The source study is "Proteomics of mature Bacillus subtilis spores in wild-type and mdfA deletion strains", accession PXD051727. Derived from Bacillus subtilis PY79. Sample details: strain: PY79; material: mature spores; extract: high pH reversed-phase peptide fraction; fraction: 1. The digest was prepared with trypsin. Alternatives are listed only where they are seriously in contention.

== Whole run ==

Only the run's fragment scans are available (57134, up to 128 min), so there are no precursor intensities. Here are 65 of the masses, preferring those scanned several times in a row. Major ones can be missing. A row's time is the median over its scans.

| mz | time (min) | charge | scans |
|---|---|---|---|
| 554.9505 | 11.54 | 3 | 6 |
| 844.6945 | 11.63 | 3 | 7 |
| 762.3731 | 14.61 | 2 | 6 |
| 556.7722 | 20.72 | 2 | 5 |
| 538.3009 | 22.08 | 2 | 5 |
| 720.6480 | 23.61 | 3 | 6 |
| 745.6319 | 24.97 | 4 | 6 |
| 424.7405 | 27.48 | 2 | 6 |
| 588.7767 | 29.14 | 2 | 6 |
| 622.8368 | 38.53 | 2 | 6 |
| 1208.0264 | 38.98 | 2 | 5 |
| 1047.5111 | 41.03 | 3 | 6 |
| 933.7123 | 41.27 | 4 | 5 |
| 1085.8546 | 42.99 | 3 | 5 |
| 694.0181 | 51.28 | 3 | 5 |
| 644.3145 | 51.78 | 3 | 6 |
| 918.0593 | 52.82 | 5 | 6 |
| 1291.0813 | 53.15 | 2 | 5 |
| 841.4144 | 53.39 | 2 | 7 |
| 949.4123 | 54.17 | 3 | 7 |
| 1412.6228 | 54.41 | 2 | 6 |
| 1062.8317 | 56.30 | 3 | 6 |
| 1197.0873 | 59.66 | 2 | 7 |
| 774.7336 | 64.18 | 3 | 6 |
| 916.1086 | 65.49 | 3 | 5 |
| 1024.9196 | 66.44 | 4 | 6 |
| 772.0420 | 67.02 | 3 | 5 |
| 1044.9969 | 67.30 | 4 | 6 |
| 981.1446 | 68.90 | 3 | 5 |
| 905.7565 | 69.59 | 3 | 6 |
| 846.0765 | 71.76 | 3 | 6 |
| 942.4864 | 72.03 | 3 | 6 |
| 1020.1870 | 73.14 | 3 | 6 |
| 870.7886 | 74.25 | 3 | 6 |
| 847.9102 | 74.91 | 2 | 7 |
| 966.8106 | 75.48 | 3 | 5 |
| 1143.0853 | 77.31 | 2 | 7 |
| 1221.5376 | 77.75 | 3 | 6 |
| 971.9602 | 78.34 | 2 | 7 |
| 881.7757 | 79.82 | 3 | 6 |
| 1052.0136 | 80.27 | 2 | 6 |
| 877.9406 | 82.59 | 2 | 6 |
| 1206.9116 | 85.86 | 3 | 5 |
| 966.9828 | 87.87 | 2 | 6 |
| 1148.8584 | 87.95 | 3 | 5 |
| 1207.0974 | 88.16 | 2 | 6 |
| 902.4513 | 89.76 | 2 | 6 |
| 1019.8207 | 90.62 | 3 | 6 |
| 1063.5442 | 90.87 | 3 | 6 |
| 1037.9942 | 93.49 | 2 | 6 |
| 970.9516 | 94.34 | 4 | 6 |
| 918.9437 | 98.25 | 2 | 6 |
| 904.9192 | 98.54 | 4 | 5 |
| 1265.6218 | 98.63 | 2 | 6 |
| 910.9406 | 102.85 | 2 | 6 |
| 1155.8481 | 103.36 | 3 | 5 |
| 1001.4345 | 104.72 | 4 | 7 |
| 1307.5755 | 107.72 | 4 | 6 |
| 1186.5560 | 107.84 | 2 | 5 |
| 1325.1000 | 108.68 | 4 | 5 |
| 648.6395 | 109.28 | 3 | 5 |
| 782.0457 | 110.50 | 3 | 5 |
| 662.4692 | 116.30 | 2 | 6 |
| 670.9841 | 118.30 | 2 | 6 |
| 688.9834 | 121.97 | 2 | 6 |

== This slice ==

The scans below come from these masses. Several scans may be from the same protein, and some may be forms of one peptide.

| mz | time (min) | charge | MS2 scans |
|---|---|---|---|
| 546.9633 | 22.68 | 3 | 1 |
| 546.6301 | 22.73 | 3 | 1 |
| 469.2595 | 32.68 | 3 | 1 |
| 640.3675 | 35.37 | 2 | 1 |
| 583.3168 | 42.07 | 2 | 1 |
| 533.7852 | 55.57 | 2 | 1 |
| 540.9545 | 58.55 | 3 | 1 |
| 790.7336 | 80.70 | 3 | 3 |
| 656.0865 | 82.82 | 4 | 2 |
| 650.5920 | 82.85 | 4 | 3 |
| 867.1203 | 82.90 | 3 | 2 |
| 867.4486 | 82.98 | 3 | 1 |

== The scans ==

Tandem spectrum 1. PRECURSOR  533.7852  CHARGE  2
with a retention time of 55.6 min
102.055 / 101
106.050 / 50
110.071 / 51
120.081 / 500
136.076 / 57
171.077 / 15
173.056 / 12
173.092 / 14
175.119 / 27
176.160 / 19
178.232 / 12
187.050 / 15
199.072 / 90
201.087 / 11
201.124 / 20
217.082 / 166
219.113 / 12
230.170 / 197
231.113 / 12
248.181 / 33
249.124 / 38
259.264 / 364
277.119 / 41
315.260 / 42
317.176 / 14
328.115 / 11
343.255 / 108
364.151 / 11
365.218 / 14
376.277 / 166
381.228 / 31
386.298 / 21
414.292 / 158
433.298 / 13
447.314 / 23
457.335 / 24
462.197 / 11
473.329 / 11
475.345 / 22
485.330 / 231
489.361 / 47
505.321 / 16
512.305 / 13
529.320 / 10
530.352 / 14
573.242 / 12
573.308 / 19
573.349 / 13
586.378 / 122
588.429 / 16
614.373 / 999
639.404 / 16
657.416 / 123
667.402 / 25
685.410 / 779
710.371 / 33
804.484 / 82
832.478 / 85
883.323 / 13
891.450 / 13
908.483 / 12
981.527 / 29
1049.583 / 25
Matched peaks:
E immonium	102.055
y1	106.050
F immonium	120.081
internal AE-CO	173.092
internal AE	201.087
y2-H2O	217.082
internal AF	219.113
cleaved tag	230.170
internal FE-CO	249.124
internal FE	277.119
a1	315.260
b1	343.255
y3-H2O	364.151
a2	386.298
b2	414.292
a3	457.335
b3	485.330
a4	586.378
b4	614.373
a5	657.416
b5-H2O	667.402
b5	685.410
a6	804.484
b6	832.478
Peptide call: [TMT6plex]-LAAEAFES
Est. probability: 99%

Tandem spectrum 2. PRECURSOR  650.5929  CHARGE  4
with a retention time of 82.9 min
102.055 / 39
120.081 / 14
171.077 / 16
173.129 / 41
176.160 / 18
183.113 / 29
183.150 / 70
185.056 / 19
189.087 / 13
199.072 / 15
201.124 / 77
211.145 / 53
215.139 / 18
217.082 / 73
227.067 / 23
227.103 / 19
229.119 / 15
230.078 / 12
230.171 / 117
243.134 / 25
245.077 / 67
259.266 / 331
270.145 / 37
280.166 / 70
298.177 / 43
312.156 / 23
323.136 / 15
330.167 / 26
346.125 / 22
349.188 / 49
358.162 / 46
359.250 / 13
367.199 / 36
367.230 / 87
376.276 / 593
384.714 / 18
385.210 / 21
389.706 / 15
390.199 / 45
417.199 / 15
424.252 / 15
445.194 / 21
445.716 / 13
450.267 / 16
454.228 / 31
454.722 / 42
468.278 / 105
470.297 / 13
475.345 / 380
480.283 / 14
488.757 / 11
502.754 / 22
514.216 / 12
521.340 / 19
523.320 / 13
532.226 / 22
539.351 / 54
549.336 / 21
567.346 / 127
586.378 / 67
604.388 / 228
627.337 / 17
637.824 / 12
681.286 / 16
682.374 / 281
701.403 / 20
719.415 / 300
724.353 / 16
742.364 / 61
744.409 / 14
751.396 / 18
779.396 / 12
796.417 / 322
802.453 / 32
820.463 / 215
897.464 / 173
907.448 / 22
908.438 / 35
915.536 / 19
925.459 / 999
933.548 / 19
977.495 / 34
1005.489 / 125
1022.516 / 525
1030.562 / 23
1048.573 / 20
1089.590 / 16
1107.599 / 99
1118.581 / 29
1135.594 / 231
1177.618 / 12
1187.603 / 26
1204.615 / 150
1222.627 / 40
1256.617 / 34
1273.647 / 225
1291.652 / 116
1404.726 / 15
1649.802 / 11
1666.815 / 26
Matched peaks:
E immonium	102.055
internal TV-CO	173.129
internal TV-H2O	183.113
internal PL-CO	183.150
internal TD-CO	189.087
internal TD-H2O	199.072
internal TV	201.124
internal PL	211.145
internal LT	215.139
internal TD	217.082
internal ED-H2O	227.067
internal EP	227.103
internal DL	229.119
internal DN	230.078
cleaved tag	230.171
internal LE	243.134
internal ED	245.077
internal PLS-H2O	280.166
internal PLS	298.177
internal SLE-H2O	312.156
internal SLE	330.167
internal TDE	346.125
internal LED	358.162
y1-NH3	359.250
b1	367.230
y1	376.276
internal PLSS	385.210
b5-H2O(2+)	389.706
b5-NH3(2+)	390.199
internal SSLE	417.199
internal SLED	445.194
b2-H2O	450.267
b6-H2O(2+)	454.228
b6-NH3(2+)	454.722
b2	468.278
y2	475.345
b7-H2O(2+)	502.754
a3	539.351
b3-H2O	549.336
b3	567.346
y3-H2O	586.378
y3	604.388
internal PLSSLE	627.337
b4	682.374
y4-H2O	701.403
y4	719.415
b5-NH3	779.396
b5	796.417
y5-H2O	802.453
y5	820.463
a6	897.464
b6-H2O	907.448
b6-NH3	908.438
y6-H2O	915.536
b6	925.459
y6	933.548
b7-NH3	1005.489
b7	1022.516
y7-H2O	1030.562
y7	1048.573
a8	1107.599
b8	1135.594
y8	1177.618
b9-H2O	1204.615
b9	1222.627
b10-H2O	1291.652
b11-H2O	1404.726
b13-NH3	1649.802
b13	1666.815
Peptide call: [TMT6plex]-HTVDNEPLSSLEDLTDEVK[TMT6plex]
Est. probability: 99%

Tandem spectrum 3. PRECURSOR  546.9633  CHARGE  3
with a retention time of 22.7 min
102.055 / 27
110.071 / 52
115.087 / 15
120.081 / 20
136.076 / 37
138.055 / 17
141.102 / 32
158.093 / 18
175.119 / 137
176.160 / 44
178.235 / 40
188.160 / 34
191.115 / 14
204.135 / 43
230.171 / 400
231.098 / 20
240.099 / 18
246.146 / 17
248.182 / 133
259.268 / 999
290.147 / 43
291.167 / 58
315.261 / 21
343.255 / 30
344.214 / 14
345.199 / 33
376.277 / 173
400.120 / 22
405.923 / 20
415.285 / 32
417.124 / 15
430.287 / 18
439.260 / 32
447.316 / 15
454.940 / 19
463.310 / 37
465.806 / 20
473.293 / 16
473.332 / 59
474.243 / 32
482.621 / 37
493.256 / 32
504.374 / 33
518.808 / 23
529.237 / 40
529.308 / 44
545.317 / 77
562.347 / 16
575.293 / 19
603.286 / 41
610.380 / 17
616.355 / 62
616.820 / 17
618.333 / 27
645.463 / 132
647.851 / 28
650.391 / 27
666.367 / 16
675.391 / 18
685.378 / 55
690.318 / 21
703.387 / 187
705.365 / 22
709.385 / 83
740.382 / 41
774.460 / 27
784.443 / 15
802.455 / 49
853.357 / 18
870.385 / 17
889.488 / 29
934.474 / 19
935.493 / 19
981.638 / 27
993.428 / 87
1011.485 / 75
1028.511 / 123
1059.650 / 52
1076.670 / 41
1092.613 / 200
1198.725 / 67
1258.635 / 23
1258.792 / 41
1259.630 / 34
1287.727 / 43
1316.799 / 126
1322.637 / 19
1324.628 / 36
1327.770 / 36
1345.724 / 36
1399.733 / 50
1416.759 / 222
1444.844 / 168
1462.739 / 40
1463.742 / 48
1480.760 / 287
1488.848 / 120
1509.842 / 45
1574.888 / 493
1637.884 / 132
Matched peaks:
E immonium	102.055
y1-NH3	158.093
y1	175.119
cleaved tag	230.171
b1	345.199
b2	474.243
a3	575.293
b3	603.286
y3	645.463
b4	690.318
b7	993.428
precursor	1637.884
Peptide call: [TMT6plex]-DEESTSDLK[TMT6plex]R selected as M+1
Est. probability: 60%

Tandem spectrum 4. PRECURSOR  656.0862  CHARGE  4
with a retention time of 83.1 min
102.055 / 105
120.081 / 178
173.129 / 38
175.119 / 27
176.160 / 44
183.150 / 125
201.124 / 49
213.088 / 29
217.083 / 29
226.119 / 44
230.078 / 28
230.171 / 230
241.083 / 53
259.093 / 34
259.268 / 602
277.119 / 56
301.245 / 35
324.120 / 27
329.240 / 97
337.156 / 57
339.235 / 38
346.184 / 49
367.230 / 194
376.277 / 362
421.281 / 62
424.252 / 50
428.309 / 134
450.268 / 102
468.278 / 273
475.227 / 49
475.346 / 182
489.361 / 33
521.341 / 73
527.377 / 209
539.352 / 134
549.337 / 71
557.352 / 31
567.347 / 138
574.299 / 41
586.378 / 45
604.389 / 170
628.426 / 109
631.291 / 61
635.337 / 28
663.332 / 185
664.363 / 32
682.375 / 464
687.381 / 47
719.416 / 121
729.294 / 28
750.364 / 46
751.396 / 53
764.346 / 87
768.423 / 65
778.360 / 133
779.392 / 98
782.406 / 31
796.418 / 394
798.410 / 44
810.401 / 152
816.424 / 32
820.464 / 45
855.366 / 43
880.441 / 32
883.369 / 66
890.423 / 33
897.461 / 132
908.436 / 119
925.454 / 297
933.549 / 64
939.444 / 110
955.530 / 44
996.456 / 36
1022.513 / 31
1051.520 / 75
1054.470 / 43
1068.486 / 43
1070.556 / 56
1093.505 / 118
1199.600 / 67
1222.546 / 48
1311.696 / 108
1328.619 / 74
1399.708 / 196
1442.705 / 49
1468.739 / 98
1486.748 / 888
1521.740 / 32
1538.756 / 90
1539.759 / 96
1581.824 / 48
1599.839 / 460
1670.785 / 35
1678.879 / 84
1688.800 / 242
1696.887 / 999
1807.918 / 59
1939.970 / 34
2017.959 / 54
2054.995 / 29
Compared with scan 2, the neutral mass is about 21.97 Da heavier. Recurring here: that scan's b6, b7, y1, y2, y3, y4, y5 and y6. Moved by the same mass: that scan's b13 to 1688.800, y8 to 1199.600.
Matched peaks:
E immonium	102.055
internal TV-CO	173.129
internal TV	201.124
internal TD	217.083
internal DN	230.078
cleaved tag	230.171
a1	339.235
b1	367.230
y1	376.277
b2-H2O	450.268
b2	468.278
y2	475.346
a3	539.352
b3-H2O	549.337
b3	567.347
y3-H2O	586.378
y3	604.389
b4-H2O	664.363
b4	682.375
y4	719.416
a5	768.423
b5-NH3	779.392
b5	796.418
y5	820.464
a6	897.461
b6-NH3	908.436
b6	925.454
y6	933.549
b7	1022.513
y8	1199.600
y10	1399.708
y11-H2O	1468.739
y11	1486.748
y12-H2O	1581.824
y12	1599.839
b13-H2O	1670.785
y13-H2O	1678.879
b13	1688.800
y13	1696.887
y14-H2O	1807.918
y15	1939.970
b16	2017.959
y16	2054.995
Peptide call: [TMT6plex]-HTVDNEPLSSLEDLTDEVK[TMT6plex] and a sodium ion in place of a proton (+21.982 Da), position not fixed by the fragments
Est. probability: 90%

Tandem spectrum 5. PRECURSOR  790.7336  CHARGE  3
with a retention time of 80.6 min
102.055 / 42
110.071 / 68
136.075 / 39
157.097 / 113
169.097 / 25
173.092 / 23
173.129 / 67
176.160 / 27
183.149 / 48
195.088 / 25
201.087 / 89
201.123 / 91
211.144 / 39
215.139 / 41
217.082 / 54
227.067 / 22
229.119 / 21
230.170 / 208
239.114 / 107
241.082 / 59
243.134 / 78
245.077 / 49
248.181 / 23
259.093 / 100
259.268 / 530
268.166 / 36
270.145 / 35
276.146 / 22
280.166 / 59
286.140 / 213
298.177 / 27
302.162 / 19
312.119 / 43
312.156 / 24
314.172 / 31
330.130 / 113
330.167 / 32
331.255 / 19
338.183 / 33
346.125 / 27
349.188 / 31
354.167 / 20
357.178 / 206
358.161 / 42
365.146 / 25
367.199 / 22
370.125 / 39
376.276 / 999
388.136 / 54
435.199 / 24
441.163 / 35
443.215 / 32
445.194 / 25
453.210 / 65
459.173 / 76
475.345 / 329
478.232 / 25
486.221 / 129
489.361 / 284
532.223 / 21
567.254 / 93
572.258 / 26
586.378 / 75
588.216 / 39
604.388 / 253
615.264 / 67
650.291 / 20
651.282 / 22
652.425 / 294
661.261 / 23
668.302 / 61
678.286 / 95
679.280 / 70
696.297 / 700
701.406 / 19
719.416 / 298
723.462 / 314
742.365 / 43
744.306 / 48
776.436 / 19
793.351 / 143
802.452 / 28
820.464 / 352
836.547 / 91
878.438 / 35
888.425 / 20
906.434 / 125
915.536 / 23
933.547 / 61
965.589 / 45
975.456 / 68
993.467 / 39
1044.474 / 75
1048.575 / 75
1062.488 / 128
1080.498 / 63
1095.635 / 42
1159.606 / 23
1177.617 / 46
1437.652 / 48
Against scan 2, this peptide measures about 229.16 Da lighter. The peaks in common include scan 2's y1, y2, y3, y4, y5, y6, y7 and y8. Moved by the same mass: scan 2's b2 to 239.114, b3 to 338.183, b4 to 453.210, b5 to 567.254, b6 to 696.297.
Matched peaks:
E immonium	102.055
H immonium	110.071
internal TV-CO	173.129
internal PL-CO	183.149
internal TV	201.123
internal PL	211.144
internal LT	215.139
internal TD	217.082
internal ED-H2O	227.067
internal DL	229.119
cleaved tag	230.170
b2	239.114
internal LE	243.134
internal ED	245.077
internal PLS-H2O	280.166
internal PLS	298.177
internal SLE-H2O	312.156
internal SLE	330.167
b3	338.183
internal TDE	346.125
internal LED	358.161
y1	376.276
b4-H2O	435.199
internal SLED	445.194
b4	453.210
y2	475.345
b5	567.254
y3-H2O	586.378
y3	604.388
a6	668.302
b6-H2O	678.286
b6	696.297
y4-H2O	701.406
y4	719.416
b7	793.351
y5-H2O	802.452
y5	820.464
a8	878.438
b8-H2O	888.425
b8	906.434
y6-H2O	915.536
y6	933.547
b9-H2O	975.456
b9	993.467
y7	1048.575
b10-H2O	1062.488
b10	1080.498
y8-H2O	1159.606
y8	1177.617
b13	1437.652
Peptide call: HTVDNEPLSSLEDLTDEVK[TMT6plex]
Est. probability: 99%

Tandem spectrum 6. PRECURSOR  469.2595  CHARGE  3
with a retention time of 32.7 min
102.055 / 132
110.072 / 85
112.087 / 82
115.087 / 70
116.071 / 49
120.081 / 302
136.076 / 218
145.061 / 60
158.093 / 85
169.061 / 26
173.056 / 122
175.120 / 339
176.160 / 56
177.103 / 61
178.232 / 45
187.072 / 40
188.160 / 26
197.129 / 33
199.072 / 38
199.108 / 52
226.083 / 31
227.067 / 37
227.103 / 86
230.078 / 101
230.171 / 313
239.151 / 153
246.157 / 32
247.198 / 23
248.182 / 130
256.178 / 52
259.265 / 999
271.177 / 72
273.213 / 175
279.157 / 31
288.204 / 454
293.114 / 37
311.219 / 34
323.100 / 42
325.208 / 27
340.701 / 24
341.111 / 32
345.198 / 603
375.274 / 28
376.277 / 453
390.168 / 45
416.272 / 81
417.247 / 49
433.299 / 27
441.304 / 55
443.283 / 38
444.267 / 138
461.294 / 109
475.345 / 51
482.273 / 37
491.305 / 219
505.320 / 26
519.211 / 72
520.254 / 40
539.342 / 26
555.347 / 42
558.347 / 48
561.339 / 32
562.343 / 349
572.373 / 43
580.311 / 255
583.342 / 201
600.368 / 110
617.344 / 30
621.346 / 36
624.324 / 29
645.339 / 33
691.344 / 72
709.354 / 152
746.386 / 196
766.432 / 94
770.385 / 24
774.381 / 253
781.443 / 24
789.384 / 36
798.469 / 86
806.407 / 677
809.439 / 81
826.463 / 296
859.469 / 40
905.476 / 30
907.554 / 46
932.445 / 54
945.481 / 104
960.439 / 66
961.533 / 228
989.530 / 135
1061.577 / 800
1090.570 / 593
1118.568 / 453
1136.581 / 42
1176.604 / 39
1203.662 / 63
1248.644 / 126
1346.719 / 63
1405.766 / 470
Matched peaks:
E immonium	102.055
R-NH3 immonium	112.087
Y immonium	136.076
y1-NH3	158.093
y1	175.120
internal PE-CO	199.108
internal PE	227.103
cleaved tag	230.171
internal VR	256.178
y2-NH3	271.177
y2	288.204
internal EY	293.114
b4-NH3(2+)	340.701
b1	345.198
internal PEY	390.168
a2	416.272
y3	417.247
b2	444.267
internal VRPE	482.273
internal PEYE	519.211
a3	572.373
y4	580.311
b3-NH3	583.342
b3	600.368
y5-H2O	691.344
y5	709.354
y6-NH3	789.384
a5	798.469
y6	806.407
b5-NH3	809.439
b5	826.463
y7-NH3	945.481
a6	961.533
b6	989.530
y8	1061.577
a7	1090.570
b7	1118.568
precursor	1405.766
Peptide call: [TMT6plex]-DVRPEYEIR
Est. probability: 99%

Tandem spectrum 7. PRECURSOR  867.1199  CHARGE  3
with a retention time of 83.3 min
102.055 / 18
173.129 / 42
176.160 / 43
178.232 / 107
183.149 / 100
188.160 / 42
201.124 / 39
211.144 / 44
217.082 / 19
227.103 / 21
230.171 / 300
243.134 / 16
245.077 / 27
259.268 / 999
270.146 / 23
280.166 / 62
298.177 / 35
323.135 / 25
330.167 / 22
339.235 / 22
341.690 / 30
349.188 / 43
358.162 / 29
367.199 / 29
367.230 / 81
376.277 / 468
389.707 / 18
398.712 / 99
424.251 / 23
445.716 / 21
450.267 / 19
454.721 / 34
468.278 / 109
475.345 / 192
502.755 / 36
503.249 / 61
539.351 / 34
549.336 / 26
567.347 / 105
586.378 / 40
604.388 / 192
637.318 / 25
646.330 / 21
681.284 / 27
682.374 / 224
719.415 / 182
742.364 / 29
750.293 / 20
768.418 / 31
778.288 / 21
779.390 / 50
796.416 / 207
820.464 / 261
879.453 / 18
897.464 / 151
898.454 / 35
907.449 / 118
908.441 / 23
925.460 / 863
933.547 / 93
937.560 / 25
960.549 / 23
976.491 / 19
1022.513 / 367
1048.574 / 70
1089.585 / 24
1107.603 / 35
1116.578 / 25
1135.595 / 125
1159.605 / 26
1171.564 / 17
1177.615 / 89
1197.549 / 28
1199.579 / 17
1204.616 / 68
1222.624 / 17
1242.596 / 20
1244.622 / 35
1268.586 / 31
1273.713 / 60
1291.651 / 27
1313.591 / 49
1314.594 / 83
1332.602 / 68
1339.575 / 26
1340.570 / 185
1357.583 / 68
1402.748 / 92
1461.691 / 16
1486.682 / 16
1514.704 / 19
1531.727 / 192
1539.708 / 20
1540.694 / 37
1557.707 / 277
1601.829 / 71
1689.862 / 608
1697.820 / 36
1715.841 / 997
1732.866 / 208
The same neutral mass as scan 2, in a different charge state and at about the same time. Recurring here: that scan's y1, y2, y3, y4, y5, y6, y7 and y8.
Matched peaks:
E immonium	102.055
internal TV-CO	173.129
internal PL-CO	183.149
internal TV	201.124
internal PL	211.144
internal TD	217.082
internal EP	227.103
cleaved tag	230.171
internal LE	243.134
internal ED	245.077
internal PLS-H2O	280.166
internal PLS	298.177
internal SLE	330.167
a1	339.235
b4(2+)	341.690
internal LED	358.162
b1	367.230
y1	376.277
b5-H2O(2+)	389.707
b5(2+)	398.712
b2-H2O	450.267
b6-NH3(2+)	454.721
b2	468.278
y2	475.345
b7-H2O(2+)	502.755
b7-NH3(2+)	503.249
a3	539.351
b3-H2O	549.336
b3	567.347
y3-H2O	586.378
y3	604.388
b10-H2O(2+)	646.330
b4	682.374
y4	719.415
a5	768.418
b5-NH3	779.390
b5	796.416
y5	820.464
a6	897.464
b6-H2O	907.449
b6-NH3	908.441
b6	925.460
y6	933.547
b7	1022.513
y7	1048.574
a8	1107.603
b8	1135.595
y8-H2O	1159.605
y8	1177.615
b9-H2O	1204.616
b9	1222.624
b10-H2O	1291.651
Peptide call: [TMT6plex]-HTVDNEPLSSLEDLTDEVK[TMT6plex]
Est. probability: 99%

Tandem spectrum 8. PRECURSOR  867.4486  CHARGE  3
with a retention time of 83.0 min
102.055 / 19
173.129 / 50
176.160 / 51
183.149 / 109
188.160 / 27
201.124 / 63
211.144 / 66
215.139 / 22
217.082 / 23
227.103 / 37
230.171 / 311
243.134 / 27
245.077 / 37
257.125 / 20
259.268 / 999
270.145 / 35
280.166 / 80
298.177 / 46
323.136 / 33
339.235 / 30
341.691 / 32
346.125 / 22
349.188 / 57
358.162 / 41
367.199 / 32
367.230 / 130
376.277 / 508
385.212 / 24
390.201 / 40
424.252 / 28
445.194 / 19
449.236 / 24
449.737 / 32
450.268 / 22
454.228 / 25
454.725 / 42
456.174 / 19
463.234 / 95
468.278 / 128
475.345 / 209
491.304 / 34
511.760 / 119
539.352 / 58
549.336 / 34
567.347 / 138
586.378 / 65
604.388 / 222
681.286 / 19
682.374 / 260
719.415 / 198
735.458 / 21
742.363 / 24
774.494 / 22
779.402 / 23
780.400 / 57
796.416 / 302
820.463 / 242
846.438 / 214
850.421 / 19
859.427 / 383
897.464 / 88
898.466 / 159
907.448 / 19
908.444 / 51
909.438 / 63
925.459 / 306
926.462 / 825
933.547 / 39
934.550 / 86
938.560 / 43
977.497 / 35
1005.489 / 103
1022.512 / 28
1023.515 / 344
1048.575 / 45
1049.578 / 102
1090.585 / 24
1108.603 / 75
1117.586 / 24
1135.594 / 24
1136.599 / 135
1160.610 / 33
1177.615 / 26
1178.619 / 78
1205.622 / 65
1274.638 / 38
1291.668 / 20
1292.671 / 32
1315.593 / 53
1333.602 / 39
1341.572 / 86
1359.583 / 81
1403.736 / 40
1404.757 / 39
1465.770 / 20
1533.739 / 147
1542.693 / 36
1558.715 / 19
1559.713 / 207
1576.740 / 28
Matched peaks:
E immonium	102.055
cleaved tag	230.171
internal PLS-H2O	280.166
internal PLS	298.177
a1	339.235
b4(2+)	341.691
internal TDE	346.125
internal LED	358.162
b1	367.230
y1	376.277
internal PLSS	385.212
b5-NH3(2+)	390.201
internal SLED	445.194
b2-H2O	450.268
b6-H2O(2+)	454.228
b6-NH3(2+)	454.725
internal N[Deamidated]NEP	456.174
b6(2+)	463.234
b2	468.278
y2	475.345
b7(2+)	511.760
a3	539.352
b3-H2O	549.336
b3	567.347
y3-H2O	586.378
y3	604.388
b4	682.374
y4	719.415
b5	796.416
y5	820.463
a6	897.464
a6 isotope	898.466
b6-H2O	907.448
b6-H2O isotope	908.444
b6	925.459
b6 isotope	926.462
y6	933.547
y6 isotope	934.550
b7-NH3	1005.489
b7	1022.512
b7 isotope	1023.515
y7	1048.575
y7 isotope	1049.578
b8-H2O	1117.586
b8	1135.594
b8 isotope	1136.599
y8	1177.615
y8 isotope	1178.619
Peptide call: [TMT6plex]-HTVN[Deamidated]NEPLSSLEDLTDEVK[TMT6plex] selected as M+1
Est. probability: 65%
Other possibilities: [TMT6plex]-HTVDNEPLSSLEDLTDEVK[TMT6plex] selected as M+1, probability 25%

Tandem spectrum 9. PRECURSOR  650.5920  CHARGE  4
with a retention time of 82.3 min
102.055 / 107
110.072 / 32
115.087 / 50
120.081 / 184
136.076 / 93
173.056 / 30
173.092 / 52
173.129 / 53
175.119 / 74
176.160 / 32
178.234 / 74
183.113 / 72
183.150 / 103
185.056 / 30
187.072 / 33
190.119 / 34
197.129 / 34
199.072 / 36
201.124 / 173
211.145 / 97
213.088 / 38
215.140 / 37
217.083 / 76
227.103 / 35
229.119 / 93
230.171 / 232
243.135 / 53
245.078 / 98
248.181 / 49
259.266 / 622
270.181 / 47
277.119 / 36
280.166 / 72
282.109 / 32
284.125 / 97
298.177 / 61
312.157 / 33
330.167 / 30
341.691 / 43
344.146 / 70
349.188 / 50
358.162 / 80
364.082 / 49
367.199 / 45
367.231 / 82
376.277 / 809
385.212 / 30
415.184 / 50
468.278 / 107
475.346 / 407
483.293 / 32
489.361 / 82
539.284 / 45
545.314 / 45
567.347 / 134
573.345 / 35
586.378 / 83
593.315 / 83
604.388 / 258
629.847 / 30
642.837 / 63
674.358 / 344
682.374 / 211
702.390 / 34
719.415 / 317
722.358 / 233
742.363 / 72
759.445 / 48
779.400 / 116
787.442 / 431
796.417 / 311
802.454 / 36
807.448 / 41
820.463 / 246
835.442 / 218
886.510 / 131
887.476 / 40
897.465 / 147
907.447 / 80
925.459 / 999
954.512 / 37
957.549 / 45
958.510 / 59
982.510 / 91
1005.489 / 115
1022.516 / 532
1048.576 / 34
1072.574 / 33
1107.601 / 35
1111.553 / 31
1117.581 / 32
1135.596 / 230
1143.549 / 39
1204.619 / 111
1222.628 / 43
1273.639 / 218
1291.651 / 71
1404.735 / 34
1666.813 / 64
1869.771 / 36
The same neutral mass as scan 7, at another charge. Shared peaks include scan 7's b8, b9, y1, y2, y3, y4, y5 and y7.
Matched peaks:
E immonium	102.055
H immonium	110.072
internal TV-CO	173.129
internal TV-H2O	183.113
internal PL-CO	183.150
internal LT-H2O	197.129
internal TD-H2O	199.072
internal TV	201.124
internal PL	211.145
internal LT	215.140
internal TD	217.083
internal EP	227.103
internal DL	229.119
cleaved tag	230.171
internal LE	243.135
internal ED	245.078
internal PLS-H2O	280.166
internal PLS	298.177
internal SLE-H2O	312.157
internal SLE	330.167
b4(2+)	341.691
internal DEV	344.146
internal LED	358.162
b1	367.231
y1	376.277
internal PLSS	385.212
b2	468.278
y2	475.346
b3	567.347
y3-H2O	586.378
y3	604.388
b4	682.374
y4-NH3	702.390
y4	719.415
b5	796.417
y5-H2O	802.454
y5	820.463
a6	897.465
b6-H2O	907.447
b6	925.459
b7-NH3	1005.489
b7	1022.516
y7	1048.576
a8	1107.601
b8-H2O	1117.581
b8	1135.596
b9-H2O	1204.619
b9	1222.628
b10-H2O	1291.651
b11-H2O	1404.735
b13	1666.813
Peptide call: [TMT6plex]-HTVDNEPLSSLEDLTDEVK[TMT6plex]
Est. probability: 99%

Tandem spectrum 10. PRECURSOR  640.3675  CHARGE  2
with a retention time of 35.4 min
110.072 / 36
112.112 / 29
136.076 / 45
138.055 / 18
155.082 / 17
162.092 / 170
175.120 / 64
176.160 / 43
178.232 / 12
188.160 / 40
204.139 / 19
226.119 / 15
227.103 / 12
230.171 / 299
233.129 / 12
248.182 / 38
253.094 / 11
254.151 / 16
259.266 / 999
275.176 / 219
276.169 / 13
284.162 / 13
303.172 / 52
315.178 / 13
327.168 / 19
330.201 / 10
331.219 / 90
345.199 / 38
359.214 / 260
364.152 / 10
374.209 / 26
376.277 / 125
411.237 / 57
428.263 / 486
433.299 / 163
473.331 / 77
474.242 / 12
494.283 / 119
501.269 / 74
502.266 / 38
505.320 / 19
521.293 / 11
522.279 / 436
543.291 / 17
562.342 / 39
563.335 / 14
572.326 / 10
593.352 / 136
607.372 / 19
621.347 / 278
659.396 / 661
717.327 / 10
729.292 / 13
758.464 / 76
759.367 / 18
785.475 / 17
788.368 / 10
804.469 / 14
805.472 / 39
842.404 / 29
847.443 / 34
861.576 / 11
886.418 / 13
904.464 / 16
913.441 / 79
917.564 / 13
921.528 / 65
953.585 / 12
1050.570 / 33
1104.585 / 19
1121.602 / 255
Matched peaks:
Y immonium	136.076
internal PE	227.103
cleaved tag	230.171
y4(2+)	330.201
a1	331.219
b1	359.214
y1	376.277
y2	433.299
a2	494.283
b2	522.279
y3	562.342
a3	593.352
b3	621.347
y4	659.396
y5	758.464
b5	847.443
b6	904.464
y6	921.528
Peptide call: [TMT6plex]-EYVPEGK[TMT6plex]
Est. probability: 99%

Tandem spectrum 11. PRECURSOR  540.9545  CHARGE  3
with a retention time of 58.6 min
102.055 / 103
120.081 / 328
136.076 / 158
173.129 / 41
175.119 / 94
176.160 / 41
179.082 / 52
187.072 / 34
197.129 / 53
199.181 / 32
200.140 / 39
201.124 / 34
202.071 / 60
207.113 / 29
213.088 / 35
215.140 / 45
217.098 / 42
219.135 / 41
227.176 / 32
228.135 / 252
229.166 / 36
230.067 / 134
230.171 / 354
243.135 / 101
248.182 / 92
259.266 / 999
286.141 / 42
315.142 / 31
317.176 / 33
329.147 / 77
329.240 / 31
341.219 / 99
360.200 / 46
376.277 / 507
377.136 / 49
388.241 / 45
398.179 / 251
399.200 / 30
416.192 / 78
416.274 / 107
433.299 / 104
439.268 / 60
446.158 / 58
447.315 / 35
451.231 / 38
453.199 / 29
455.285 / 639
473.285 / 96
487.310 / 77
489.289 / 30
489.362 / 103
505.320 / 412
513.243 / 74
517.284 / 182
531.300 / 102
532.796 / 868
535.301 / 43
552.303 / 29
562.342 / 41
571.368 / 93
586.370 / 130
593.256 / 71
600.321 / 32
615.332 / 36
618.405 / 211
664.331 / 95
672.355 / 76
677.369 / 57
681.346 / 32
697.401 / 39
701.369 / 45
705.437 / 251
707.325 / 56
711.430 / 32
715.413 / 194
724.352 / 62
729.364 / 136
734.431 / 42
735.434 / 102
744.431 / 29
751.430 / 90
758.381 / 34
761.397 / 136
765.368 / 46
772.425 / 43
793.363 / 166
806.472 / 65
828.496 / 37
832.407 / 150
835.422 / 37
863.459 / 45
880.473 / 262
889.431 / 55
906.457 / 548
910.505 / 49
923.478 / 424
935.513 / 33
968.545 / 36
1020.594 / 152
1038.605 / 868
Matched peaks:
E immonium	102.055
y1	175.119
cleaved tag	230.171
y3	360.200
b2	388.241
y4	473.285
a3	489.289
b3	517.284
y5	586.370
b4-CH4SO	600.321
y6-H2O	697.401
y6	715.413
b5-CH4SO	729.364
a5	765.368
b5	793.363
y7	828.496
Peptide call: [TMT6plex]-TGEM[Oxidation]ELELLNAR
Est. probability: 90%
Likely interfering peptide: [TMT6plex]-VSDWDLDEGK[TMT6plex], charge 3, m/z 541.29; its peaks: y1 376.277, b2 416.274, y2 433.299, b3 531.300, y3 562.342, y4 677.369, b5 832.407

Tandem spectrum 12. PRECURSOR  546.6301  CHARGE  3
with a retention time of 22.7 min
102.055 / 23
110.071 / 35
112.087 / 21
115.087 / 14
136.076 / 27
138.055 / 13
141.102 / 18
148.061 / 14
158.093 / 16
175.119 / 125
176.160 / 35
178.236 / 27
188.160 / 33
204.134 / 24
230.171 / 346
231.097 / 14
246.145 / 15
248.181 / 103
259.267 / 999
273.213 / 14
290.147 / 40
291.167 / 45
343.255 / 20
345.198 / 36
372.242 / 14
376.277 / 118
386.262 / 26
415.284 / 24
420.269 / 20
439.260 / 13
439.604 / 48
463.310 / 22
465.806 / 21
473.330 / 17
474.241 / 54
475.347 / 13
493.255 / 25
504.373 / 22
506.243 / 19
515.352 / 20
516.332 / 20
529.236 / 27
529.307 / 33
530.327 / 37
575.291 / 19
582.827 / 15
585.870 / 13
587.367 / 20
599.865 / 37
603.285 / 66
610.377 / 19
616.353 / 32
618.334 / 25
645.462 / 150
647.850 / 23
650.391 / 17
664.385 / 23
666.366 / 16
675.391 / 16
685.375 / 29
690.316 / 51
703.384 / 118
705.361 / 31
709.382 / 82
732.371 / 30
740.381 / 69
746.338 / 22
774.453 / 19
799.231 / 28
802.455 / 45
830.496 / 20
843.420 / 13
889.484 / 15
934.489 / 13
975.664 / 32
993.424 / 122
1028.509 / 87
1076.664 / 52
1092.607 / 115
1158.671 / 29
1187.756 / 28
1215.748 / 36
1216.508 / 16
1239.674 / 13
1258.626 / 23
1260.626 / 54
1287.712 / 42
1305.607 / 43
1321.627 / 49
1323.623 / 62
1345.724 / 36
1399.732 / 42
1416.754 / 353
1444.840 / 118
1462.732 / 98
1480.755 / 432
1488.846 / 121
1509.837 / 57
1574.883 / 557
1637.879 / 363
Matched peaks:
E immonium	102.055
R-NH3 immonium	112.087
y1-NH3	158.093
y1	175.119
cleaved tag	230.171
b1	345.198
b2	474.241
y2-NH3	515.352
a3	575.291
y8(2+)	582.827
b3	603.285
y3	645.462
b4	690.316
y5-NH3	830.496
b7	993.424
precursor	1637.879
Peptide call: [TMT6plex]-DEESTSDLK[TMT6plex]R
Est. probability: 90%

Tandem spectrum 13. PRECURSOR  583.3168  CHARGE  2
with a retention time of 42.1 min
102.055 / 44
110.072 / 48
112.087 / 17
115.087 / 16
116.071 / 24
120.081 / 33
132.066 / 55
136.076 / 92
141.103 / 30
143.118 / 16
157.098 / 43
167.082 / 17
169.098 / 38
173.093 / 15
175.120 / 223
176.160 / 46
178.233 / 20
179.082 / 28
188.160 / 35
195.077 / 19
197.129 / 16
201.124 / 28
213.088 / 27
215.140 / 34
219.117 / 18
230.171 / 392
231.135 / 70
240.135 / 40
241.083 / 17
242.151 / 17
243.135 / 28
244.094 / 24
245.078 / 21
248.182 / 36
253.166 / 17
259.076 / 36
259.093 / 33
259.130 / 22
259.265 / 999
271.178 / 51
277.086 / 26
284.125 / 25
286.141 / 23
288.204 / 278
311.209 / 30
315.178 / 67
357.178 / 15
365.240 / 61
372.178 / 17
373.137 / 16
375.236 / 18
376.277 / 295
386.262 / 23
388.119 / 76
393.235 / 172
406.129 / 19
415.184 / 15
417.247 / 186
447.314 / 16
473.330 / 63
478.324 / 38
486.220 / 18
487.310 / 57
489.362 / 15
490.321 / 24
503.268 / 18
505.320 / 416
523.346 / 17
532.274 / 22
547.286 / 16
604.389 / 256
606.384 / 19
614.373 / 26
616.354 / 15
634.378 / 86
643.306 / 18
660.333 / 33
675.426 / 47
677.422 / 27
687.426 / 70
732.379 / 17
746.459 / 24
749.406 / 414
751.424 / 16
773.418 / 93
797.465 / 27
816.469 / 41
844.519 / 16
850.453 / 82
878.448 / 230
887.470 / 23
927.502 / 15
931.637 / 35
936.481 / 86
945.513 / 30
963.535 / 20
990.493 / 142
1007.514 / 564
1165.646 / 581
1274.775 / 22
Matched peaks:
E immonium	102.055
R-NH3 immonium	112.087
Y immonium	136.076
y1	175.120
cleaved tag	230.171
y2-NH3	271.178
y2	288.204
internal IQD	357.178
a1	365.240
internal QDE	373.137
b1	393.235
y3	417.247
a2	478.324
internal IQDE	486.220
y4	532.274
a3	606.384
b3	634.378
y5-NH3	643.306
y5	660.333
b4-NH3	732.379
b4	749.406
y6	773.418
a5	850.453
b5	878.448
precursor	1165.646
Peptide call: [TMT6plex]-YIQDELR
Est. probability: 90%

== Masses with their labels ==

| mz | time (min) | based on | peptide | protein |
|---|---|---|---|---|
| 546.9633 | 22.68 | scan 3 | [TMT6plex]-DEESTSDLK[TMT6plex]R selected as M+1 (uncertain) | bglC, if the peptide is right |
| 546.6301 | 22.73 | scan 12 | [TMT6plex]-DEESTSDLK[TMT6plex]R | bglC |
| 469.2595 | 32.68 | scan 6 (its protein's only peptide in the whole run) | [TMT6plex]-DVRPEYEIR | tuaC (rests on one peptide) |
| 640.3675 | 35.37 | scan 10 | [TMT6plex]-EYVPEGK[TMT6plex] | bglC |
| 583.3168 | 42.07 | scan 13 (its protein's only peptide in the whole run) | [TMT6plex]-YIQDELR | cwlD (rests on one peptide) |
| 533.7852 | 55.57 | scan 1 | [TMT6plex]-LAAEAFES | ydbM |
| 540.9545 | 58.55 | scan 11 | [TMT6plex]-TGEM[Oxidation]ELELLNAR | ydbM |
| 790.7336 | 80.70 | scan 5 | HTVDNEPLSSLEDLTDEVK[TMT6plex] | sufD |
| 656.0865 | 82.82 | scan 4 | [TMT6plex]-HTVDNEPLSSLEDLTDEVK[TMT6plex], carrying a sodium ion in place of a proton (+21.982 Da) at an undetermined site | sufD |
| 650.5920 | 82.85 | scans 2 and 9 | [TMT6plex]-HTVDNEPLSSLEDLTDEVK[TMT6plex] | sufD |
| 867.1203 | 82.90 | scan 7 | [TMT6plex]-HTVDNEPLSSLEDLTDEVK[TMT6plex] | sufD |
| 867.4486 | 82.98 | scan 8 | [TMT6plex]-HTVN[Deamidated]NEPLSSLEDLTDEVK[TMT6plex] selected as M+1 (uncertain) | a variant or close relative of sufD, if the peptide is right |

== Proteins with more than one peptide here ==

- Scans 1 and 11: 2 peptides of Putative acyl-CoA dehydrogenase YdbM (ydbM, P96608). These scans cover residues 283-294 and 374-381 of its 381 residues.
- Scans 10 and 12: 2 peptides of Aryl-phospho-beta-D-glucosidase BglC (bglC, P42403). These scans cover residues 214-220 and 448-457 of its 477 residues. Scan 3 may belong here too.